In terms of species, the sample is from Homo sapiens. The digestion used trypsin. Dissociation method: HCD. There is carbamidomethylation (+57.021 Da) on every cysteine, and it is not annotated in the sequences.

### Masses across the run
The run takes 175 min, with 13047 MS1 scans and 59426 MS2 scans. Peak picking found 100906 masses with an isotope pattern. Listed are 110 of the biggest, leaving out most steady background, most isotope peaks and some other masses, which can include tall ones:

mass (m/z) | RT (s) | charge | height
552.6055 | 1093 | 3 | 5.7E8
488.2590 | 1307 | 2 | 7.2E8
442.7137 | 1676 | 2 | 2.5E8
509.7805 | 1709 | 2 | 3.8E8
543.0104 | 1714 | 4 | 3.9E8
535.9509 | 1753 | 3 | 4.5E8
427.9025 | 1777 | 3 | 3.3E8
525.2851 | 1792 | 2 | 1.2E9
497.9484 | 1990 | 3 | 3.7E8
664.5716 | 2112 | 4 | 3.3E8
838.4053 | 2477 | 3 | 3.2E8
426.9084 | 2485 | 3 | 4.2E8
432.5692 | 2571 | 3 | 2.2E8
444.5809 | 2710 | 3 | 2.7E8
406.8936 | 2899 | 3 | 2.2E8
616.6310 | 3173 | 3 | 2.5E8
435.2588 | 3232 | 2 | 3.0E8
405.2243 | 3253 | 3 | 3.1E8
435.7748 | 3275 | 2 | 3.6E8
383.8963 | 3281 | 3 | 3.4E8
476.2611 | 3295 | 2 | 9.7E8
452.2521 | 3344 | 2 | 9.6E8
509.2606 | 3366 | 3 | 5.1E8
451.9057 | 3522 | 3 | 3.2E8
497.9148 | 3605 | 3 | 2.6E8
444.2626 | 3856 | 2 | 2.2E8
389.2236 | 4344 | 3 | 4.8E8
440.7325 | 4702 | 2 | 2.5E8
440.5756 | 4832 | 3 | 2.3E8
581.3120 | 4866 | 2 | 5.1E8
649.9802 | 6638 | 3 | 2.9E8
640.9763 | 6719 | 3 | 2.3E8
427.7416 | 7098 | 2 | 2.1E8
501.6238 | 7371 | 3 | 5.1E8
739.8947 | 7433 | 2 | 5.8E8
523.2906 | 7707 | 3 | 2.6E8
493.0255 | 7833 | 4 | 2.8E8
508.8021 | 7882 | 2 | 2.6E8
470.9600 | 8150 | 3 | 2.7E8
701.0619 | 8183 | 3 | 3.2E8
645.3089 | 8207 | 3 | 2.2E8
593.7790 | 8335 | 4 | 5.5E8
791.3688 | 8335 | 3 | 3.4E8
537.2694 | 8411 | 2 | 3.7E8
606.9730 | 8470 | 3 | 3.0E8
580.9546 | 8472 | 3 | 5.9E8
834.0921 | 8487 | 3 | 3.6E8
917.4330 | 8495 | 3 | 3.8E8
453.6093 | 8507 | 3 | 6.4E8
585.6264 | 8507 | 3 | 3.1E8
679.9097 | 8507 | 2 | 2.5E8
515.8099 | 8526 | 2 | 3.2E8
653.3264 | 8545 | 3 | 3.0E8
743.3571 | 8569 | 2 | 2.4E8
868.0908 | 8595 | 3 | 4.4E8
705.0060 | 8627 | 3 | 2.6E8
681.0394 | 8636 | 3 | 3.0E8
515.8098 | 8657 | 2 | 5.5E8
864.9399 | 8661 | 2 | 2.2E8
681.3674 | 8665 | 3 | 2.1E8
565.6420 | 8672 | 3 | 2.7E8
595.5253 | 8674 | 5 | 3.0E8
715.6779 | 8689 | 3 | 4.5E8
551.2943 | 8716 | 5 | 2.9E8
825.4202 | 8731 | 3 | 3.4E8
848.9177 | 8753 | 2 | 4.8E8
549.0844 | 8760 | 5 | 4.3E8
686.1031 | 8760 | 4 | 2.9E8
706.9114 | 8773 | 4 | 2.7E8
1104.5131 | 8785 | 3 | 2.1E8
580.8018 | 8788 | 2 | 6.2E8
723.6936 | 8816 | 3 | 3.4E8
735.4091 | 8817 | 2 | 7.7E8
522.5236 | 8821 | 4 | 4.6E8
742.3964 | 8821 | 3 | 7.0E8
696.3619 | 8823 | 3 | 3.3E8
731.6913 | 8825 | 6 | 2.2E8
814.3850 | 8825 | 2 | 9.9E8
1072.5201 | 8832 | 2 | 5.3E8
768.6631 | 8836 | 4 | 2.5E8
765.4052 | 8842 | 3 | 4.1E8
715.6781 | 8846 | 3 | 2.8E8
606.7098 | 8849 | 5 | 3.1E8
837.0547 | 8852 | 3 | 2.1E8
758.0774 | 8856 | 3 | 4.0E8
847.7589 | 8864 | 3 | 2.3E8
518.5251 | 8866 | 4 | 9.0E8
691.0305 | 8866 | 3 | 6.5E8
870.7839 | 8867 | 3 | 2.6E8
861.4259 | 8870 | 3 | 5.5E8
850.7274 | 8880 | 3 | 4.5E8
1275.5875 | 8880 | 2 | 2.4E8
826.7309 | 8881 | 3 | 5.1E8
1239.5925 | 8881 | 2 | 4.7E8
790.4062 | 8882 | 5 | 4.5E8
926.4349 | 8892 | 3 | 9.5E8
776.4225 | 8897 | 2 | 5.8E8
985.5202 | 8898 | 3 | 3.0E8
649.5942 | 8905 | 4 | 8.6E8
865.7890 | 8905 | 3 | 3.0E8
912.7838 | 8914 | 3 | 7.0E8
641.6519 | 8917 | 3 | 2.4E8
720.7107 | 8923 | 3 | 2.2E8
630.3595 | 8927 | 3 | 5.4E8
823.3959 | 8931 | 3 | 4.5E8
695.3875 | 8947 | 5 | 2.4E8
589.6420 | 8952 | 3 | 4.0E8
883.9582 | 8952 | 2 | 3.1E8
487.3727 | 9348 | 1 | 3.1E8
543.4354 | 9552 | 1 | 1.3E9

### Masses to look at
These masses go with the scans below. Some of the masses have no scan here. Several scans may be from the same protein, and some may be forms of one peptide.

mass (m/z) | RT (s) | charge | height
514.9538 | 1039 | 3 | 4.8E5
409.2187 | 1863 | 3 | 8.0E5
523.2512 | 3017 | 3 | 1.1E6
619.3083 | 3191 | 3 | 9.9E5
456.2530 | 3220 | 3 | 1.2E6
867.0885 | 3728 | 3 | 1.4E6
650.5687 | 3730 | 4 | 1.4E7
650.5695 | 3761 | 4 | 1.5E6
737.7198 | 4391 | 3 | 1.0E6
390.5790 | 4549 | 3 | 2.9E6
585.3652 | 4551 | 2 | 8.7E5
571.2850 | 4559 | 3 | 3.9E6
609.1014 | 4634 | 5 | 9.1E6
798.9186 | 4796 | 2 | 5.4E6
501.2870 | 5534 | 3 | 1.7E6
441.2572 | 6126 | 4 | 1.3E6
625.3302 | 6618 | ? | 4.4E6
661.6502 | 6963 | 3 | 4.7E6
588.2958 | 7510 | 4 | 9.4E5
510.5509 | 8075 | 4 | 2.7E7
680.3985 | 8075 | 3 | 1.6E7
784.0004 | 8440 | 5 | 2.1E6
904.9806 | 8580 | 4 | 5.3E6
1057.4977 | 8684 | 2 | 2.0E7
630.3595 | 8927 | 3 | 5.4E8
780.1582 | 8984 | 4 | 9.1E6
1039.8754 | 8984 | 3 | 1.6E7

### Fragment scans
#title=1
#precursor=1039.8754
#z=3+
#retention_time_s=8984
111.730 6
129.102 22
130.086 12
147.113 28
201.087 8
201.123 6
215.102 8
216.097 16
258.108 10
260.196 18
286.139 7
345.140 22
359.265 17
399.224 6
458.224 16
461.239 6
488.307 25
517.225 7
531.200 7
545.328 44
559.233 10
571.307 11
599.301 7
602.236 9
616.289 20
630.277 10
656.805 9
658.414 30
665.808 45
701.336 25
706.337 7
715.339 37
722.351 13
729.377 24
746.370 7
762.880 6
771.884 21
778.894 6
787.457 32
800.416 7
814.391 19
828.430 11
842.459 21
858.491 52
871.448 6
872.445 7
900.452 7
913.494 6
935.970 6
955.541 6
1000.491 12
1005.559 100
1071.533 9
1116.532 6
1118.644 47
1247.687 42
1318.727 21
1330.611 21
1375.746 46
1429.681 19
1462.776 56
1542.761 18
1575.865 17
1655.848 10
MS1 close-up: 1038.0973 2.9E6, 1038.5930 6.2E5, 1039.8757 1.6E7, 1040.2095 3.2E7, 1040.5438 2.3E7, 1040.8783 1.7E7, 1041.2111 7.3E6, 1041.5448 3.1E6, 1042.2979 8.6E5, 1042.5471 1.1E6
What each peak is:
- 147.113: y1
- 260.196: y2
- 359.265: y3
- 488.307: y4
- 545.328: y5
- 658.414: y6
- 787.457: y7
- 858.491: y8
- 1005.559: y9
- 1118.644: y10
- 1247.687: y11
- 1318.727: y12
- 1375.746: y13
- 1462.776: y14
- 1575.865: y15
- 215.102: b2
- 559.233: b5
- 630.277: b6
- 814.391: b8
- 1071.533: b10
- 1330.611: b13
- 665.808: b13++
- 1429.681: b14
- 715.339: b14++
- 1542.761: b15
- 771.884: b15++
- 1655.848: b16
- 828.430: b16++
- 900.452: b18++
- 935.970: b19++
- 1000.491: b20++
- 129.102: y1-H2O
- 130.086: y1-NH3
- 656.805: b13-H2O++
- 706.337: b14-H2O++
- 762.880: b15-H2O++
- 201.087: EA internal
- 201.123: LS internal
- 216.097: SQ internal
- 258.108: QE internal
- 286.139: GEV internal
- 345.140: SQE internal
- 399.224: LGEV internal
- 461.239: AEIF internal
Top candidate: VDSQEAALKESGDVLLSGAEIFAELGEVIK - almost certain

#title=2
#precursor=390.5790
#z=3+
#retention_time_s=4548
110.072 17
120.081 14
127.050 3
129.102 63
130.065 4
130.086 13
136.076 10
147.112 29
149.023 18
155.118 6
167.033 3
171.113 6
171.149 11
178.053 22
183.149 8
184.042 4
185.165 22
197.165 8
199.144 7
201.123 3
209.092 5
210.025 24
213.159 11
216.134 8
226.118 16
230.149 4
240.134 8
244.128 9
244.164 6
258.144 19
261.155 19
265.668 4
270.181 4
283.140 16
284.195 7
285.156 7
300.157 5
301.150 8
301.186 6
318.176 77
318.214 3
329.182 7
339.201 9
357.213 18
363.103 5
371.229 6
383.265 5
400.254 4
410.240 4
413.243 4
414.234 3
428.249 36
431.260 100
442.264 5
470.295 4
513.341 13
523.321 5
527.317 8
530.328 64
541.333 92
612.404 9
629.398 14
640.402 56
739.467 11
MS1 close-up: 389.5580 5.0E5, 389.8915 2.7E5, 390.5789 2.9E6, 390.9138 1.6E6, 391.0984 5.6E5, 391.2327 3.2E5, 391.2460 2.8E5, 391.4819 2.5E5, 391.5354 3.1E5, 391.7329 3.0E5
What each peak is:
- 147.112: y1
- 261.155: y2
- 318.176: y3
- 431.260: y4
- 216.134: y4++
- 530.328: y5
- 265.668: y5++
- 629.398: y6
- 258.144: b2
- 357.213: b3
- 428.249: b4
- 541.333: b5
- 640.402: b6
- 739.467: b7
- 129.102: y1-H2O
- 130.086: y1-NH3
- 244.128: y2-NH3
- 301.150: y3-NH3
- 414.234: y4-NH3
- 240.134: b2-H2O
- 339.201: b3-H2O
- 410.240: b4-H2O
- 523.321: b5-H2O
- 230.149: a2
- 400.254: a4
- 513.341: a5
- 612.404: a6
- 171.113: VA internal
- 171.149: VV-CO internal
- 185.165: IV-CO internal
- 199.144: VV internal
- 213.159: IV internal
- 270.181: VLG internal
- 284.195: VAI internal
- 285.156: LGN internal
- 300.157: EVA internal
- 383.265: VAIV internal
Top candidate: KEVAIVVLGNK - almost certain

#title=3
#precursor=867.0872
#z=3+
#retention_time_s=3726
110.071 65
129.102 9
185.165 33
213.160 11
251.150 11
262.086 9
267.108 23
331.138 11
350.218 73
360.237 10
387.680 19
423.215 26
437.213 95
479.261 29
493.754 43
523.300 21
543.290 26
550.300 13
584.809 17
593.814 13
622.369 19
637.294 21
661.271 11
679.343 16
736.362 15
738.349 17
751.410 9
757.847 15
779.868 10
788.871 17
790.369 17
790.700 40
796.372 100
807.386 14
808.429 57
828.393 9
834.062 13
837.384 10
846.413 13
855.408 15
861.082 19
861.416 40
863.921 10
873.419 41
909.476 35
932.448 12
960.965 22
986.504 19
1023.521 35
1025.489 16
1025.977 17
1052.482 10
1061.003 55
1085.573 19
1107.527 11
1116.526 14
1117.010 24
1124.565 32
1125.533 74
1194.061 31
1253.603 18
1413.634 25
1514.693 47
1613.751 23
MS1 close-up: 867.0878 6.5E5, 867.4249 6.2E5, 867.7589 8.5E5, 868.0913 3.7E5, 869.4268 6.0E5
What each peak is:
- 360.237: y3
- 523.300: y4
- 622.369: y5
- 751.410: y6
- 808.429: y7
- 909.476: y8
- 1023.521: y9
- 1124.565: y10
- 1253.603: y11
- 1413.634: y12
- 1514.693: y13
- 757.847: y13++
- 1613.751: y14
- 807.386: y14++
- 863.921: y15++
- 932.448: y16++
- 960.965: y17++
- 1025.489: y18++
- 1061.003: y19++
- 1125.533: y20++
- 1194.061: y21++
- 796.372: y21+++
- 834.062: y22+++
- 213.160: b2
- 350.218: b3
- 479.261: b4
- 550.300: b5
- 679.343: b6
- 736.362: b7
- 873.419: b8
- 437.213: b8++
- 986.504: b9
- 493.754: b9++
- 1085.573: b10
- 543.290: b10++
- 593.814: b11++
- 738.349: b13++
- 788.871: b14++
- 129.102: y1-H2O
- 1107.527: y10-NH3
- 1052.482: y19-NH3++
- 1116.526: y20-H2O++
- 1117.010: y20-NH3++
- 855.408: b8-H2O
- 584.809: b11-H2O++
- 779.868: b14-H2O++
- 837.384: b15-NH3++
- 185.165: a2
- 861.082: p-H2O+++
- 861.416: p-NH3+++
- 251.150: LH internal
- 262.086: TC internal
- 267.108: HE internal
- 110.071: imm. H
Top candidate: VLHEAEGHIVTCETNTGEVYRGK - almost certain

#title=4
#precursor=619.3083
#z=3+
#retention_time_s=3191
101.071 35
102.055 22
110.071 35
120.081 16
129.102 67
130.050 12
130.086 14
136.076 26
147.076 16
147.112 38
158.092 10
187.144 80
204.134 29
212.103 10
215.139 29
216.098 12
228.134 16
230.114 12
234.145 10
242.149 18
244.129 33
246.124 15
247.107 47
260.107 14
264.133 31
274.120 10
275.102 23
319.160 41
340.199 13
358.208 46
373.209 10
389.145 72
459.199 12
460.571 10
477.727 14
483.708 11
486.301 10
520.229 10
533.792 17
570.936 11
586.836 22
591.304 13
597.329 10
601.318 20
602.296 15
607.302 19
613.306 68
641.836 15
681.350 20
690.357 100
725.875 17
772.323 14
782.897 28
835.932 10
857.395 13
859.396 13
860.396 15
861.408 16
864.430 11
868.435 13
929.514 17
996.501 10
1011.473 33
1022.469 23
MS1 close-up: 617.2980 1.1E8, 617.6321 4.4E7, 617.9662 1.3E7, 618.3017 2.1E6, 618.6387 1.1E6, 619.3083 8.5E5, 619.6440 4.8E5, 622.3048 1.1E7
What each peak is:
- 147.112: y1
- 358.208: y3
- 486.301: y4
- 929.514: y8
- 533.792: y9++
- 591.304: y10++
- 641.836: y11++
- 690.357: y12++
- 725.875: y13++
- 782.897: y14++
- 864.430: y15++
- 129.102: y1-H2O
- 130.086: y1-NH3
- 244.129: y2-NH3
- 340.199: y3-H2O
- 681.350: y12-H2O++
- 274.120: b2-H2O
- 275.102: b2-NH3
- 389.145: b3-NH3
- 459.199: b4-H2O
- 772.323: b7-H2O
- 483.708: b9-H2O++
- 101.071: a1
- 264.133: a2
- 613.306: p-H2O+++
- 212.103: PN internal
- 110.071: imm. H
- 136.076: imm. Y
Top candidate: QYNAPTDHGLCIKPNK - almost certain

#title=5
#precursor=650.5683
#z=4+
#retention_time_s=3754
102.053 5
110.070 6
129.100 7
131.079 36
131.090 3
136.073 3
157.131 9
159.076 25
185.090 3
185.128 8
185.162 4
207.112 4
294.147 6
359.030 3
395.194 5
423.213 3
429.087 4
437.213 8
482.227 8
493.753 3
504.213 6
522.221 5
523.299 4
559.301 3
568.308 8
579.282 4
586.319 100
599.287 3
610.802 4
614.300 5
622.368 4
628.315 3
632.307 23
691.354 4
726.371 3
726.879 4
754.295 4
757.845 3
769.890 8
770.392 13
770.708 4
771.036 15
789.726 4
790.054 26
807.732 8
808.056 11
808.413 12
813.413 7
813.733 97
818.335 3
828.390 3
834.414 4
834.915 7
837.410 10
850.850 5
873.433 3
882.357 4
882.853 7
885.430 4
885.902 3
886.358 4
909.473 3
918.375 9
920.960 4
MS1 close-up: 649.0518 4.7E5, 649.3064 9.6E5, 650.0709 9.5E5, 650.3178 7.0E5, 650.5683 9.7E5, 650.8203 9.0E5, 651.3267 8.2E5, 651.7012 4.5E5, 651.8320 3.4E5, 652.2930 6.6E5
The same neutral mass as scan 3, in a different charge state and at about the same time. The peaks in common include scan 3's b8, b8++, b9++, y4, y5, y8 and y13++.
What each peak is:
- 523.299: y4
- 622.368: y5
- 909.473: y8
- 757.845: y13++
- 873.433: b8
- 437.213: b8++
- 493.753: b9++
- 185.162: a2
- 102.053: imm. E
- 110.070: imm. H
- 136.073: imm. Y
Top candidate: VLHEAEGHIVTCETNTGEVYRGK - highly likely

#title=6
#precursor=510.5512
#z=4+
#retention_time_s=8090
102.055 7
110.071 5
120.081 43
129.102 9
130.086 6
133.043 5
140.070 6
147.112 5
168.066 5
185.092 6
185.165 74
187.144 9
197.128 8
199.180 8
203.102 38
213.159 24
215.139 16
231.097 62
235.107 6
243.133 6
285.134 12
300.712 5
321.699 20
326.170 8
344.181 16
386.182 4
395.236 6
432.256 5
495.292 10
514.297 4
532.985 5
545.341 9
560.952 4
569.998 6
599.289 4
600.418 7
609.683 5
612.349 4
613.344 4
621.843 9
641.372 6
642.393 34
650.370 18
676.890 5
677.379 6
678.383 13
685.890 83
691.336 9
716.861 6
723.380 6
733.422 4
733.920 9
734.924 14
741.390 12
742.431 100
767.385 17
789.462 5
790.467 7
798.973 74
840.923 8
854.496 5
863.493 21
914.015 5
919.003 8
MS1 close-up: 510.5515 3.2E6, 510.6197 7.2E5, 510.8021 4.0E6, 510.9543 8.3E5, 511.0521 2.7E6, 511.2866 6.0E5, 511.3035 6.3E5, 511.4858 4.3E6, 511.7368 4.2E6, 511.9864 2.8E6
What each peak is:
- 147.112: y1
- 600.418: y5
- 300.712: y5++
- 650.370: y11++
- 685.890: y12++
- 742.431: y13++
- 495.292: y13+++
- 798.973: y14++
- 532.985: y14+++
- 863.493: y15++
- 914.015: y16++
- 609.683: y16+++
- 213.159: b2
- 129.102: y1-H2O
- 130.086: y1-NH3
- 641.372: y11-H2O++
- 676.890: y12-H2O++
- 677.379: y12-NH3++
- 733.422: y13-H2O++
- 733.920: y13-NH3++
- 790.467: y14-NH3++
- 854.496: y15-H2O++
- 185.165: a2
- 187.144: LT-CO internal
- 197.128: LT-H2O internal
- 203.102: TE-CO internal
- 215.139: LT internal
- 231.097: TE internal
- 243.133: EI internal
- 326.170: LTE-H2O internal
- 344.181: LTE internal
- 102.055: imm. E
Top candidate: VLTEIIASRTPEELRAIK - highly likely

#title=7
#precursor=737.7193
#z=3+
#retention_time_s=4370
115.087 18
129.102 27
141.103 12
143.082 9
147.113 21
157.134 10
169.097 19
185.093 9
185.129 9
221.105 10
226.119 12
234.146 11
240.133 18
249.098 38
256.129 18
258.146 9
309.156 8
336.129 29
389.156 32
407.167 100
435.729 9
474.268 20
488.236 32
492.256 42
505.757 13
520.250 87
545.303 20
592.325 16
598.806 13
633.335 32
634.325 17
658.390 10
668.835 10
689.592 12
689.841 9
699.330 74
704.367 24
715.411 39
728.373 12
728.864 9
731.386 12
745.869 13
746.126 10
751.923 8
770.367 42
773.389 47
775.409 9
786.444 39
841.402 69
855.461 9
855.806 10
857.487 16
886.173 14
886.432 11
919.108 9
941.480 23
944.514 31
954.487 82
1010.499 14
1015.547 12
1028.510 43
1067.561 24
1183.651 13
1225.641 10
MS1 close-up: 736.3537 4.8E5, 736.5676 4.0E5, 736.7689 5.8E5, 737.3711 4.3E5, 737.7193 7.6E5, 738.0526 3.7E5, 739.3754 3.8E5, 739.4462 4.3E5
What each peak is:
- 147.113: y1
- 474.268: y5
- 545.303: y6
- 658.390: y7
- 715.411: y8
- 786.444: y9
- 857.487: y10
- 944.514: y11
- 1015.547: y12
- 1183.651: y14
- 592.325: y14++
- 773.389: b8
- 435.729: b9++
- 941.480: b10
- 1028.510: b11
- 598.806: b13++
- 634.325: b14++
- 129.102: y1-H2O
- 169.097: b2-H2O
- 226.119: b3-H2O
- 1010.499: b11-H2O
- 505.757: b11-H2O++
- 668.835: b15-H2O++
- 240.133: APA internal
- 256.129: SAP internal
Top candidate: SVGRQSSAPASPAASAAGLAGQAAK - almost certain

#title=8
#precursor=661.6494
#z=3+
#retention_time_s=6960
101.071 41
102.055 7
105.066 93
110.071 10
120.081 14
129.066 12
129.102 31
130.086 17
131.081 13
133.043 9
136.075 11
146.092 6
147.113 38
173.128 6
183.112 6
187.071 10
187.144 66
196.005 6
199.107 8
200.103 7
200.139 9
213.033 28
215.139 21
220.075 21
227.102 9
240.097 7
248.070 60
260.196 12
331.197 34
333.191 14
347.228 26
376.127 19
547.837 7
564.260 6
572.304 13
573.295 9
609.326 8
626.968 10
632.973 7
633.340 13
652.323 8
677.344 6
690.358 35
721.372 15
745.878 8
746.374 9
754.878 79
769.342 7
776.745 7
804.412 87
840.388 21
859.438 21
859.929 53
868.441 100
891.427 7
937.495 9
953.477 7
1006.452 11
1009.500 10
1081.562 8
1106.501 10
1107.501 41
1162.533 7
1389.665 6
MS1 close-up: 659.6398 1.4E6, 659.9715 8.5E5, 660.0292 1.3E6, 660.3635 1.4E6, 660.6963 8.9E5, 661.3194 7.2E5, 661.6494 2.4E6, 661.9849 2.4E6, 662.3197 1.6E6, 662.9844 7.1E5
What each peak is:
- 147.113: y1
- 260.196: y2
- 347.228: y3
- 609.326: y5
- 840.388: y7
- 953.477: y8
- 633.340: y11++
- 690.358: y12++
- 754.878: y13++
- 804.412: y14++
- 868.441: y15++
- 248.070: b2
- 376.127: b3
- 129.102: y1-H2O
- 130.086: y1-NH3
- 745.878: y13-H2O++
- 859.438: y15-H2O++
- 859.929: y15-NH3++
- 220.075: a2
- 101.071: imm. Q
- 102.055: imm. E
- 120.081: imm. F
- 133.043: imm. C(cam)
- 746.374: y13-H2O++ isotope
Top candidate: SCQVENGRVIACFDSLK - almost certain

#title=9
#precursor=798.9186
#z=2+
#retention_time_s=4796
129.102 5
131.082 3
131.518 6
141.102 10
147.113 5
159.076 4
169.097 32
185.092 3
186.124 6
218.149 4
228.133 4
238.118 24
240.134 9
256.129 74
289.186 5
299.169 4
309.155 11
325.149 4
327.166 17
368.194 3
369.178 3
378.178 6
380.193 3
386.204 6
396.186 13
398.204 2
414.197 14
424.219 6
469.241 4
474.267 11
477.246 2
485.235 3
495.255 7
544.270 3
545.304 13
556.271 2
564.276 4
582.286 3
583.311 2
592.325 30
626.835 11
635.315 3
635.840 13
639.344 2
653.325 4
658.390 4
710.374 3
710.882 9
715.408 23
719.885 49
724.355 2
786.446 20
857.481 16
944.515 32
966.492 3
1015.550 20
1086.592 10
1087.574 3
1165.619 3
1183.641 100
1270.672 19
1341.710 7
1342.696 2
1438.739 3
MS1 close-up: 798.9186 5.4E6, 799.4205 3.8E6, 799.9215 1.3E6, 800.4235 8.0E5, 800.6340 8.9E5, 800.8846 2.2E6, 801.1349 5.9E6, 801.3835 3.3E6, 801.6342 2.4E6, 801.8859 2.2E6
Compared with scan 7, this peptide measures about 614.31 Da lighter. Recurring here: scan 7's y7, y8, y9, y10, y11, y12, y14 and y14++. Shifted by that mass: scan 7's b8 to 159.076 (b2 here), b10 to 327.166 (b4 here), b11 to 414.197 (b5 here).
What each peak is:
- 147.113: y1
- 218.149: y2
- 289.186: y3
- 474.267: y5
- 545.304: y6
- 658.390: y7
- 715.408: y8
- 786.446: y9
- 857.481: y10
- 944.515: y11
- 1015.550: y12
- 1086.592: y13
- 1183.641: y14
- 592.325: y14++
- 1270.672: y15
- 635.840: y15++
- 1341.710: y16
- 719.885: y17++
- 159.076: b2
- 256.129: b3
- 327.166: b4
- 414.197: b5
- 582.286: b7
- 653.325: b8
- 129.102: y1-H2O
- 626.835: y15-H2O++
- 710.882: y17-H2O++
- 238.118: b3-H2O
- 309.155: b4-H2O
- 396.186: b5-H2O
- 564.276: b7-H2O
- 635.315: b8-H2O
- 131.082: a2
- 228.133: a3
- 299.169: a4
- 386.204: a5
- 141.102: AP-CO internal
- 169.097: AP internal
- 185.092: SP internal
- 240.134: APA internal
- 398.204: PAASA internal
- 424.219: PASPA internal
- 469.241: PAASAA internal
- 495.255: PASPAA internal
Top candidate: SAPASPAASAAGLAGQAAK - almost certain

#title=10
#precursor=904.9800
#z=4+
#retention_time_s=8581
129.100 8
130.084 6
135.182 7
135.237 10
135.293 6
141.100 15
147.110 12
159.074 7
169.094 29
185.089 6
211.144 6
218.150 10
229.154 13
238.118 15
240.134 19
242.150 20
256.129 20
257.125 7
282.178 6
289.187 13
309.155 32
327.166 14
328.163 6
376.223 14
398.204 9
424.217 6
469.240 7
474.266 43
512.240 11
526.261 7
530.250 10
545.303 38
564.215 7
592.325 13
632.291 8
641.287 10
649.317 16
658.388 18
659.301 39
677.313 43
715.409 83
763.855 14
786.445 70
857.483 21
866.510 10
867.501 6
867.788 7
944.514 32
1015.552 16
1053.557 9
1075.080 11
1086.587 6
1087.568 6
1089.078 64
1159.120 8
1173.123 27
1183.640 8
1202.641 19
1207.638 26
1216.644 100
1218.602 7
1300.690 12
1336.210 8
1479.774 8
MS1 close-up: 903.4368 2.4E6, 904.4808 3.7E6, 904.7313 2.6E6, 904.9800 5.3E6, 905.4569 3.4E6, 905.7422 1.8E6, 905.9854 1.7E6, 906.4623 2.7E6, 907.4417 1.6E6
What each peak is:
- 147.110: y1
- 218.150: y2
- 289.187: y3
- 474.266: y5
- 545.303: y6
- 658.388: y7
- 715.409: y8
- 786.445: y9
- 857.483: y10
- 944.514: y11
- 1015.552: y12
- 1086.587: y13
- 1183.640: y14
- 592.325: y14++
- 1087.568: y34+++
- 242.150: b3
- 1053.557: b20++
- 1089.078: b21++
- 1173.123: b23++
- 1216.644: b24++
- 1300.690: b26++
- 1336.210: b27++
- 130.084: y1-NH3
- 1207.638: b24-H2O++
- 238.118: SAP-H2O internal
- 240.134: APA internal
- 256.129: SAP internal
- 257.125: AGQ internal
- 327.166: SAPA internal
- 328.163: AGQA internal
- 398.204: PAASA internal
- 424.217: PASPA internal
- 469.240: PAASAA internal
Top candidate: GAILTTMLVSRNFSVGRQSSAPASPAASAAGLAGQAAK as its M+2 isotope - highly likely

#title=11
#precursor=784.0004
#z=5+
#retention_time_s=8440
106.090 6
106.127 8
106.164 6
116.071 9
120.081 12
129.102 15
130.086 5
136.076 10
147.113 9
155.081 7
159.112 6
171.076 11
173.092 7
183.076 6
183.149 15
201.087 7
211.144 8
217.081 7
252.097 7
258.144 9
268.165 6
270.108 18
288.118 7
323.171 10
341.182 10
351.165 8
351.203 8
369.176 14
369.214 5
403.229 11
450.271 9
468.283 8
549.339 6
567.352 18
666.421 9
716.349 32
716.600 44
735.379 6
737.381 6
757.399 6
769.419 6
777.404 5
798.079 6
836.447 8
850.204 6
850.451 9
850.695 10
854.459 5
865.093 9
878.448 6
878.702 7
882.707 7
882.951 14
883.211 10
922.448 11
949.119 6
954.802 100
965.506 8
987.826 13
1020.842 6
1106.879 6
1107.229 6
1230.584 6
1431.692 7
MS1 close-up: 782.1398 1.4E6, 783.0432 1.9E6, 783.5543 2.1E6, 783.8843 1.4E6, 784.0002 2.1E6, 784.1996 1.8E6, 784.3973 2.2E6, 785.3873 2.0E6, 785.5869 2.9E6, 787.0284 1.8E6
What each peak is:
- 147.113: y1
- 403.229: y5
- 865.093: y23+++
- 922.448: y25+++
- 1431.692: y26++
- 954.802: y26+++
- 987.826: y27+++
- 1020.842: y28+++
- 201.087: b2
- 288.118: b3
- 854.459: b9
- 129.102: y1-H2O
- 130.086: y1-NH3
- 258.144: y3-NH3
- 183.076: b2-H2O
- 270.108: b3-H2O
- 369.176: b4-H2O
- 737.381: b8-H2O
- 836.447: b9-H2O
- 173.092: a2
- 268.165: PLG internal
- 369.214: PLGT internal
- 468.283: PLGTV internal
- 567.352: PLGTVV internal
Top candidate: EASVPLGTVVVPGDSDLELCRAHIERLQQEPDGAGAK as its M+2 isotope - highly likely

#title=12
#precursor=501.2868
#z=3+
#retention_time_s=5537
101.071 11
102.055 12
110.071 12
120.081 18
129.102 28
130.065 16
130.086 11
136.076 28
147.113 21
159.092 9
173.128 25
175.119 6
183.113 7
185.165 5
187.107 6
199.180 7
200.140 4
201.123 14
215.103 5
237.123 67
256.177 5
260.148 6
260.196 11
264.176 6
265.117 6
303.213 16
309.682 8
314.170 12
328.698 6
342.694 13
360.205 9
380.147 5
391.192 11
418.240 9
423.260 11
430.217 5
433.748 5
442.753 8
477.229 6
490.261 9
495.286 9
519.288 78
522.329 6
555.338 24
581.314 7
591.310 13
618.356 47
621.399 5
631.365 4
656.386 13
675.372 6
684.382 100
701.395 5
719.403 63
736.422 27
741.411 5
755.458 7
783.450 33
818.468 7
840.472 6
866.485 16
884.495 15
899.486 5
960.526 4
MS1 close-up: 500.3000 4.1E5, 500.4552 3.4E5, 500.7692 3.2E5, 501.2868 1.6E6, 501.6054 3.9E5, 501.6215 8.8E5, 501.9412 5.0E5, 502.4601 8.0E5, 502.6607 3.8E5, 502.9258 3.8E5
What each peak is:
- 147.113: y1
- 303.213: y2
- 418.240: y3
- 519.288: y4
- 260.148: y4++
- 618.356: y5
- 309.682: y5++
- 719.403: y6
- 360.205: y6++
- 818.468: y7
- 256.177: b2
- 555.338: b4
- 684.382: b5
- 342.694: b5++
- 783.450: b6
- 884.495: b7
- 442.753: b7++
- 129.102: y1-H2O
- 130.086: y1-NH3
- 701.395: y6-H2O
- 120.081: b2-NH3++
- 866.485: b7-H2O
- 433.748: b7-H2O++
- 656.386: a5
- 755.458: a6
- 495.286: p-H2O+++
- 173.128: VT-CO internal
- 183.113: VT-H2O internal
- 201.123: VT internal
- 102.055: imm. E
- 159.092: imm. W
Top candidate: VRLWEVTVTDRK - almost certain

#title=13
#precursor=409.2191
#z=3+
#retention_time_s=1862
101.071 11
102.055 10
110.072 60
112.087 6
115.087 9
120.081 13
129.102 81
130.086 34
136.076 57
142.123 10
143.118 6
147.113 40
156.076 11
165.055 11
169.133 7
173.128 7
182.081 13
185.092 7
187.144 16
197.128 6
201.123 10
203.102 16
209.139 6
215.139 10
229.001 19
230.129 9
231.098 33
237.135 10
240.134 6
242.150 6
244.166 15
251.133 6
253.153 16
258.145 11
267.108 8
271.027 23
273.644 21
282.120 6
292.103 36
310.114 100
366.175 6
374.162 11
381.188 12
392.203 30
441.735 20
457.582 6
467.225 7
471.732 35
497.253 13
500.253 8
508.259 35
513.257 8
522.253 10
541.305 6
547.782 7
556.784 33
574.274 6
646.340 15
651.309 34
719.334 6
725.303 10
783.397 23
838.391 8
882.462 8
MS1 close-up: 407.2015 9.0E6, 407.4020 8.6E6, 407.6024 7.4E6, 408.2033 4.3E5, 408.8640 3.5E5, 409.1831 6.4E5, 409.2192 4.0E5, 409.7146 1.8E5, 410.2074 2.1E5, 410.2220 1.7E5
What each peak is:
- 147.113: y1
- 646.340: y5
- 783.397: y6
- 392.203: y6++
- 882.462: y7
- 441.735: y7++
- 556.784: y9++
- 215.139: b2
- 838.391: b7
- 129.102: y1-H2O
- 130.086: y1-NH3
- 258.145: y2-NH3
- 497.253: y8-H2O++
- 547.782: y9-H2O++
- 197.128: b2-H2O
- 187.144: a2
- 366.175: EVH internal
- 467.225: TEVH internal
- 101.071: imm. Q
- 102.055: imm. E
- 110.072: imm. H
Top candidate: LTEVHEELQK - almost certain

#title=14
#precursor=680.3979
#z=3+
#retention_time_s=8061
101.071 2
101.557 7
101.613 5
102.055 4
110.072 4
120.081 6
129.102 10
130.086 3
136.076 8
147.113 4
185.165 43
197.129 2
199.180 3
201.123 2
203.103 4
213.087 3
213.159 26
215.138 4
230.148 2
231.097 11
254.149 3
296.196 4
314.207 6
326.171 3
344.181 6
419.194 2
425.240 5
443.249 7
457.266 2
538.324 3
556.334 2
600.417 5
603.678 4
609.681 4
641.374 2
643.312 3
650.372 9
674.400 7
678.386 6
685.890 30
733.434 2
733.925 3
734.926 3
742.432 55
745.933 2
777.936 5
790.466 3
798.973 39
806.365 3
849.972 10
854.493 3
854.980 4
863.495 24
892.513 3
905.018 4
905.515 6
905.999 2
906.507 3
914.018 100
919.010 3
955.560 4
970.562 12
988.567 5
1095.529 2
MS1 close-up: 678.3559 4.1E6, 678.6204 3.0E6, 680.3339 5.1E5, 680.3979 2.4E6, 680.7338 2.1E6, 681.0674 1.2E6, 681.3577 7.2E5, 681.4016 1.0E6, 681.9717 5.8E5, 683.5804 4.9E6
The same neutral mass as scan 6, in a different charge state and at about the same time. The peaks in common include scan 6's y5, y11++, y12++, y13++, y14++, y15++, y16++ and y16+++.
What each peak is:
- 147.113: y1
- 600.417: y5
- 955.560: y8
- 650.372: y11++
- 685.890: y12++
- 742.432: y13++
- 798.973: y14++
- 863.495: y15++
- 914.018: y16++
- 609.681: y16+++
- 970.562: y17++
- 213.159: b2
- 314.207: b3
- 443.249: b4
- 556.334: b5
- 854.980: b15++
- 129.102: y1-H2O
- 130.086: y1-NH3
- 733.925: y13-NH3++
- 790.466: y14-NH3++
- 854.493: y15-H2O++
- 905.018: y16-H2O++
- 296.196: b3-H2O
- 425.240: b4-H2O
- 538.324: b5-H2O
- 185.165: a2
- 674.400: p-H2O+++
- 197.129: LT-H2O internal
- 203.103: TE-CO internal
- 213.087: TE-H2O internal
- 215.138: LT internal
- 231.097: TE internal
- 326.171: LTE-H2O internal
- 344.181: LTE internal
- 457.266: LTEI internal
- 102.055: imm. E
- 905.515: y16-H2O++ isotope
Top candidate: VLTEIIASRTPEELRAIK - almost certain

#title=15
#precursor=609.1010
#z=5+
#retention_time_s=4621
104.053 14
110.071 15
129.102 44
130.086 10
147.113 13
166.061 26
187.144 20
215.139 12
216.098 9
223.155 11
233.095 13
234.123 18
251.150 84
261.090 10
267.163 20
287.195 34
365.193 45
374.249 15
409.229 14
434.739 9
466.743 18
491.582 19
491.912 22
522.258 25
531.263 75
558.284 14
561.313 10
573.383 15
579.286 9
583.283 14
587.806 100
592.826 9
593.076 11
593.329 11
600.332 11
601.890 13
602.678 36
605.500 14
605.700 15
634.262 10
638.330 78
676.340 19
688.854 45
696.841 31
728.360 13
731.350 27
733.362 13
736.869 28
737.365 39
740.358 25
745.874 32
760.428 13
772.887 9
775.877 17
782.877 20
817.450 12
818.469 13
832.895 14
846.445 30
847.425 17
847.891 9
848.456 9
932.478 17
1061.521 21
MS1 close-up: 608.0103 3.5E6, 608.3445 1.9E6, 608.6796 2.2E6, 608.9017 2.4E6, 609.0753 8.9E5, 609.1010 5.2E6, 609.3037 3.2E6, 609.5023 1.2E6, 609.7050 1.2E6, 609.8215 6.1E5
What each peak is: no ion series assigned
Top candidate: not identified

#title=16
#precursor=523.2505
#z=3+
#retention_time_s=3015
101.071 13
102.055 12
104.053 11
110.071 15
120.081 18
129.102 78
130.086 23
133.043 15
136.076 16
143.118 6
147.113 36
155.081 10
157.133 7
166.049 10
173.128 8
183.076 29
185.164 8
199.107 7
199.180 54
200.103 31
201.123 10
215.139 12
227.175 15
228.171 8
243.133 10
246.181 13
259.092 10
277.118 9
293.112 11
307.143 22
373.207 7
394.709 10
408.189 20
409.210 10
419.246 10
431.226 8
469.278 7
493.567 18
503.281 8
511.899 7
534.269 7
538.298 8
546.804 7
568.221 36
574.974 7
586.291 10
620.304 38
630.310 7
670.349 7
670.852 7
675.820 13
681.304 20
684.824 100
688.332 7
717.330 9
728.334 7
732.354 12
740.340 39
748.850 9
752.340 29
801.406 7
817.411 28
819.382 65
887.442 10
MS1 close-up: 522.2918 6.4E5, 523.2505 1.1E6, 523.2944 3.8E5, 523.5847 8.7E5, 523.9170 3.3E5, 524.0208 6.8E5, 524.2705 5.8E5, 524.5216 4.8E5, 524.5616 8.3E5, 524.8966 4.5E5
What each peak is:
- 147.113: y1
- 307.143: y2
- 408.189: y3
- 568.221: y4
- 681.304: y5
- 752.340: y6
- 620.304: y10++
- 684.824: y11++
- 748.850: y12++
- 200.103: b2
- 586.291: b5
- 717.330: b6
- 887.442: b8
- 129.102: y1-H2O
- 130.086: y1-NH3
- 675.820: y11-H2O++
- 740.340: y12-NH3++
- 183.076: b2-NH3
- 101.071: imm. Q
- 102.055: imm. E
- 104.053: imm. M
- 133.043: imm. C(cam)
Top candidate: AQETRMVALCTCK - almost certain

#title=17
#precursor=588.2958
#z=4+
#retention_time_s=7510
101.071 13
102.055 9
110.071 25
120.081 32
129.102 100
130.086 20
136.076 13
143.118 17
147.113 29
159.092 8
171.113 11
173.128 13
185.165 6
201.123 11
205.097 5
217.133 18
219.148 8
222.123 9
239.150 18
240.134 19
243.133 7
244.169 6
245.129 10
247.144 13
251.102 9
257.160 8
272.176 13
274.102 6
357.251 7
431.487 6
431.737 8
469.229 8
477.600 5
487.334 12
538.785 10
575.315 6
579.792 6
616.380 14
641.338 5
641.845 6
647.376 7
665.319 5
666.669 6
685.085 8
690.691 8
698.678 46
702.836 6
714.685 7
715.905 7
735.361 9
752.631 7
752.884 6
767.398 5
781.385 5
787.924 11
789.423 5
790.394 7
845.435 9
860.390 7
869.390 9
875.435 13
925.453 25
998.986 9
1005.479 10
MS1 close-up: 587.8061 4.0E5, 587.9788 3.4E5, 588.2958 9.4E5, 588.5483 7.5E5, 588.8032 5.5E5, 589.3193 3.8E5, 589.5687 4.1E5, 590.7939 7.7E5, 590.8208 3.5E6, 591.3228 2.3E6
What each peak is:
- 147.113: y1
- 357.251: y3
- 647.376: y11++
- 715.905: y12++
- 477.600: y12+++
- 787.924: y14++
- 845.435: y15++
- 925.453: y16++
- 998.986: y17++
- 698.678: y18+++
- 257.160: b2
- 665.319: b17+++
- 735.361: b19+++
- 129.102: y1-H2O
- 130.086: y1-NH3
- 239.150: b2-H2O
- 240.134: b2-NH3
- 120.081: b2-H2O++
- 860.390: b14-NH3++
- 101.071: imm. Q
- 110.071: imm. H
Top candidate: KQPFCDGSHFFQRTGLSPLK - highly likely

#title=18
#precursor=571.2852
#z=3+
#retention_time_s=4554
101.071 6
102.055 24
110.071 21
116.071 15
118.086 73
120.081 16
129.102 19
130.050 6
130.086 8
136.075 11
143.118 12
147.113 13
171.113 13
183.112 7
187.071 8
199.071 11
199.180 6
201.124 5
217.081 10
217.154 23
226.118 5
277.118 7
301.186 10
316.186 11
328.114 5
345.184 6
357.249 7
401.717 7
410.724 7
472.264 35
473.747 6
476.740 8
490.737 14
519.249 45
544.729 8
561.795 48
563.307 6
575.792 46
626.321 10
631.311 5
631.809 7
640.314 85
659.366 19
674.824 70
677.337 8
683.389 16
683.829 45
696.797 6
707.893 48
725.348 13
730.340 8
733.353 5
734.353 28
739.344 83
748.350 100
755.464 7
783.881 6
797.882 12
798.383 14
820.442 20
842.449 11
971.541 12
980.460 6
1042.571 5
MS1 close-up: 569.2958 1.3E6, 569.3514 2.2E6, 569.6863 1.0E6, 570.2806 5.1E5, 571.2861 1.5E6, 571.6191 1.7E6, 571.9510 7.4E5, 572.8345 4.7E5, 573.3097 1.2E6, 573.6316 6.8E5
What each peak is:
- 118.086: y1
- 217.154: y2
- 683.389: b6
- 820.442: b7
- 410.724: b7++
- 490.737: b8++
- 519.249: b9++
- 575.792: b10++
- 640.314: b11++
- 683.829: b12++
- 748.350: b13++
- 797.882: b14++
- 401.717: b7-H2O++
- 631.311: b11-H2O++
- 674.824: b12-H2O++
- 739.344: b13-H2O++
- 199.180: a2
- 143.118: GI-CO internal
- 171.113: GI internal
- 199.071: ES-H2O internal
- 217.081: ES internal
- 101.071: imm. Q
- 102.055: imm. E
- 110.071: imm. H
- 631.809: b11-H2O++ isotope
- 798.383: b14++ isotope
Top candidate: ILRGQDHCGIESEVV - almost certain

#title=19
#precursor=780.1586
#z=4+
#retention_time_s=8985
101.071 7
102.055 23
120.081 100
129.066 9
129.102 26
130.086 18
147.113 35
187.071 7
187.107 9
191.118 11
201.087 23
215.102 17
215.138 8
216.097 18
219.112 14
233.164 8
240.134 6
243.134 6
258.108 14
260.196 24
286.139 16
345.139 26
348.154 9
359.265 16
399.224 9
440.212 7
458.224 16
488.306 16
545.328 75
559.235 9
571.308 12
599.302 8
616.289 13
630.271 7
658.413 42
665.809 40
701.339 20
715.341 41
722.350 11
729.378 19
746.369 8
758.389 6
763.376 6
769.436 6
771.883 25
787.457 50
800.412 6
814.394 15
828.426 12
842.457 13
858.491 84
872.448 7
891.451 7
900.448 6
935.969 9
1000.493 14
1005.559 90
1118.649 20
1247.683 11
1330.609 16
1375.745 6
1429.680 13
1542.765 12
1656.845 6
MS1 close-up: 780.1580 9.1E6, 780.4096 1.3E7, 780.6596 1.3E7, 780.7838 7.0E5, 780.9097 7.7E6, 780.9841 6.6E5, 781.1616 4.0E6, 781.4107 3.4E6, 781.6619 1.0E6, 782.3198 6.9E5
Same neutral mass as scan 1, in a different charge state and at about the same time. The peaks in common include scan 1's y5, y6, y7, y8, y9, y10, y11 and y13.
What each peak is:
- 147.113: y1
- 260.196: y2
- 359.265: y3
- 488.306: y4
- 545.328: y5
- 658.413: y6
- 787.457: y7
- 858.491: y8
- 1005.559: y9
- 1118.649: y10
- 1247.683: y11
- 1375.745: y13
- 215.102: b2
- 559.235: b5
- 630.271: b6
- 814.394: b8
- 1330.609: b13
- 665.809: b13++
- 1429.680: b14
- 715.341: b14++
- 1542.765: b15
- 771.883: b15++
- 828.426: b16++
- 900.448: b18++
- 935.969: b19++
- 1000.493: b20++
- 129.102: y1-H2O
- 130.086: y1-NH3
- 769.436: y7-H2O
- 763.376: b15-NH3++
- 891.451: b18-H2O++
- 187.107: a2
- 129.066: GA internal
- 187.071: GE internal
- 191.118: FA-CO internal
- 201.087: EA internal
- 215.138: EI-CO internal
- 216.097: SQ internal
- 219.112: FA internal
- 243.134: EI internal
- 258.108: QE internal
- 286.139: GEV internal
- 345.139: SQE internal
- 348.154: FAE internal
- 399.224: LGEV internal
- 101.071: imm. Q
- 102.055: imm. E
- 120.081: imm. F
Top candidate: VDSQEAALKESGDVLLSGAEIFAELGEVIK - almost certain

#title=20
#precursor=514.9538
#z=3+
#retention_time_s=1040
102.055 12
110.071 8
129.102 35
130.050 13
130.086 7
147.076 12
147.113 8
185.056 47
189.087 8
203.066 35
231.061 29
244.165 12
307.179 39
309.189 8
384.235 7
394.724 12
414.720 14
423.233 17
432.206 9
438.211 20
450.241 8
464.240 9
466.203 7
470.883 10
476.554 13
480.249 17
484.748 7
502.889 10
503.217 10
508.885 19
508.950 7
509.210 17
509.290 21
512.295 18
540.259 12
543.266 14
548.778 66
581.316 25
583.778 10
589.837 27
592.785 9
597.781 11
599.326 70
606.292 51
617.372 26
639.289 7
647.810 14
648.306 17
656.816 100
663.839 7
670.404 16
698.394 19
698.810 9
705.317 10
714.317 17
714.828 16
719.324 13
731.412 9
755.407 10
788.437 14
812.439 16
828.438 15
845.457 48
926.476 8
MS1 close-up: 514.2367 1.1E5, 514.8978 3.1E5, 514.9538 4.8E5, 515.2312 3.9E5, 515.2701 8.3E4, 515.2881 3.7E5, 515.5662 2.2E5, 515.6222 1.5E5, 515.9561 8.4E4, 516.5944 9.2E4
What each peak is:
- 147.113: y1
- 617.372: y6
- 309.189: y6++
- 731.412: y7
- 788.437: y8
- 394.724: y8++
- 845.457: y9
- 423.233: y9++
- 384.235: b3
- 512.295: b5
- 599.326: b6
- 698.394: b7
- 755.407: b8
- 812.439: b9
- 926.476: b10
- 129.102: y1-H2O
- 130.086: y1-NH3
- 828.438: y9-NH3
- 414.720: y9-NH3++
- 581.316: b6-H2O
- 670.404: a7
- 508.950: p-H2O+++
Top candidate: RQVAGSVGGNTGVRGK - almost certain

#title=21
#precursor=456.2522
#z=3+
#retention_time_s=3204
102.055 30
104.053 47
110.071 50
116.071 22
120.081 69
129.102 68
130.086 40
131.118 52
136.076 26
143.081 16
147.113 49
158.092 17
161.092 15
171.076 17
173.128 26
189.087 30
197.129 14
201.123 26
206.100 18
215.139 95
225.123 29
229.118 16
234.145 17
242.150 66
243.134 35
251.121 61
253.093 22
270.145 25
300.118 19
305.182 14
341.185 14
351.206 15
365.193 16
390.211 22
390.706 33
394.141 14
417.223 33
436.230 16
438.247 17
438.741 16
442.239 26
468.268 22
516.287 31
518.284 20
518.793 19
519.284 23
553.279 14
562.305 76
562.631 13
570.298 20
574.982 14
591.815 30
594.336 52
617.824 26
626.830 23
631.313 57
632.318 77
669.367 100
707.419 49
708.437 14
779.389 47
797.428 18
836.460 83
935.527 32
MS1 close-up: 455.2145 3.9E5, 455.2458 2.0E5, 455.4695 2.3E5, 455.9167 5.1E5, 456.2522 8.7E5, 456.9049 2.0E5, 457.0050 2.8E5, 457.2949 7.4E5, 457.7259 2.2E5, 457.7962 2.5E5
What each peak is:
- 147.113: y1
- 594.336: y4
- 707.419: y5
- 836.460: y6
- 935.527: y7
- 468.268: y7++
- 518.793: y8++
- 562.305: y9++
- 626.830: y10++
- 243.134: b2
- 129.102: y1-H2O
- 130.086: y1-NH3
- 617.824: y10-H2O++
- 225.123: b2-H2O
- 215.139: a2
- 102.055: imm. E
- 136.076: imm. Y
Top candidate: LESTVEIYRQK as its M+1 isotope - almost certain

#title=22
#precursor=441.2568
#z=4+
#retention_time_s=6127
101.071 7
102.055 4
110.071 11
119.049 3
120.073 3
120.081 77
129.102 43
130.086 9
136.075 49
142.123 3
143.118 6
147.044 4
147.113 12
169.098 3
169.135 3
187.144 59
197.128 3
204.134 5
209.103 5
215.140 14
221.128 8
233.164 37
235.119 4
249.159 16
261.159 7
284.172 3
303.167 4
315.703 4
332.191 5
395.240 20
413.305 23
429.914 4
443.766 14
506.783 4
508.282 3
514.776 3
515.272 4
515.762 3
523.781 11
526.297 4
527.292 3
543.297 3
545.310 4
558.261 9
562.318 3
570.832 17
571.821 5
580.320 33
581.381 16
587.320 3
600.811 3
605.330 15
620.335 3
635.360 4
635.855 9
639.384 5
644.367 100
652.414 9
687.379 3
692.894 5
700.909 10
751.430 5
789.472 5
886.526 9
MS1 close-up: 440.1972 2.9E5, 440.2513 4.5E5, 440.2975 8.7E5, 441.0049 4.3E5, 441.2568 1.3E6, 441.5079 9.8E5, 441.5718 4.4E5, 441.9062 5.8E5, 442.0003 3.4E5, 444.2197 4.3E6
What each peak is:
- 147.113: y1
- 570.832: y10++
- 644.367: y11++
- 429.914: y11+++
- 700.909: y12++
- 751.430: y13++
- 261.159: b2
- 605.330: b11++
- 129.102: y1-H2O
- 130.086: y1-NH3
- 562.318: y10-NH3++
- 635.360: y11-H2O++
- 635.855: y11-NH3++
- 233.164: a2
- 187.144: IT-CO internal
- 197.128: IT-H2O internal
- 215.140: IT internal
- 110.071: imm. H
- 120.081: imm. F
Top candidate: FITIFGTRSVSHLRK - highly likely

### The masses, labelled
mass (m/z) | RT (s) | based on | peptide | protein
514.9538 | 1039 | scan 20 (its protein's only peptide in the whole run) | RQVAGSVGGNTGVRGK | TMEM132A (rests on one peptide)
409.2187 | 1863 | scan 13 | LTEVHEELQK | HOOK1
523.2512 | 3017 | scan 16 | AQETRMVALCTCK | CISD3
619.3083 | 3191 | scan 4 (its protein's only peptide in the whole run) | QYNAPTDHGLCIKPNK | GRB10 (rests on one peptide)
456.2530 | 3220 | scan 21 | LESTVEIYRQK as its M+1 isotope | HOOK1
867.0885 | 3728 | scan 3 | VLHEAEGHIVTCETNTGEVYRGK | SNRPD3
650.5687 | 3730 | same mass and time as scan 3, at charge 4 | VLHEAEGHIVTCETNTGEVYRGK | SNRPD3
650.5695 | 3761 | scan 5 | VLHEAEGHIVTCETNTGEVYRGK | SNRPD3
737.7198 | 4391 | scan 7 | SVGRQSSAPASPAASAAGLAGQAAK | CAMK2G (or a close relative)
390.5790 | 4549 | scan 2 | KEVAIVVLGNK | NKIRAS1
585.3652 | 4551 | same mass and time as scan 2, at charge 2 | KEVAIVVLGNK | NKIRAS1
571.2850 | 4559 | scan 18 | ILRGQDHCGIESEVV | CTSB
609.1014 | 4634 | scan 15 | unknown | -
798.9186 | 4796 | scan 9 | SAPASPAASAAGLAGQAAK | CAMK2G (or a close relative)
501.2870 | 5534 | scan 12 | VRLWEVTVTDRK | NKIRAS1
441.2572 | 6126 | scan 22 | FITIFGTRSVSHLRK | ANXA5
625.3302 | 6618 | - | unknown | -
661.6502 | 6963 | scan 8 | SCQVENGRVIACFDSLK | MBNL2 (or a close relative)
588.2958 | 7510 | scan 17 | KQPFCDGSHFFQRTGLSPLK | CISD3
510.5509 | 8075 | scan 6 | VLTEIIASRTPEELRAIK | ANXA5
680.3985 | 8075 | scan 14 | VLTEIIASRTPEELRAIK | ANXA5
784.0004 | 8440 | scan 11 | EASVPLGTVVVPGDSDLELCRAHIERLQQEPDGAGAK as its M+2 isotope | DGKZ
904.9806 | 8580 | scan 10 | GAILTTMLVSRNFSVGRQSSAPASPAASAAGLAGQAAK as its M+2 isotope | CAMK2G (or a close relative)
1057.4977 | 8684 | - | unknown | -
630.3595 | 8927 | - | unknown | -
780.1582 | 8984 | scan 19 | VDSQEAALKESGDVLLSGAEIFAELGEVIK | CRYM
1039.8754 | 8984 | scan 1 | VDSQEAALKESGDVLLSGAEIFAELGEVIK | CRYM

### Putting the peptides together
- Scans 2 and 12: 2 peptides of NF-kappa-B inhibitor-interacting Ras-like protein 1 (NKIRAS1, Q9NYS0). These scans cover residues 111-121 and 144-155 of its 192 residues.
- Scans 6, 14 and 22: 2 peptides of Annexin A5 (ANXA5, P08758). These scans cover residues 109-126 and 194-208 of its 320 residues.
- Scans 7, 9 and 10: 3 peptides of Isoform 6 of Calcium/calmodulin-dependent protein kinase type II subunit gamma (CAMK2G, Q13555-6). These scans cover residues 302-339 of its 588 residues. Each could also come from a close relative.
- Scans 13 and 21: 2 peptides of Protein Hook homolog 1 (HOOK1, Q9UJC3). These scans cover residues 319-329 and 557-566 of its 728 residues.
- Scans 16 and 17: 2 peptides of CDGSH iron-sulfur domain-containing protein 3, mitochondrial (CISD3, P0C7P0). These scans cover residues 67-86 and 89-101 of its 127 residues.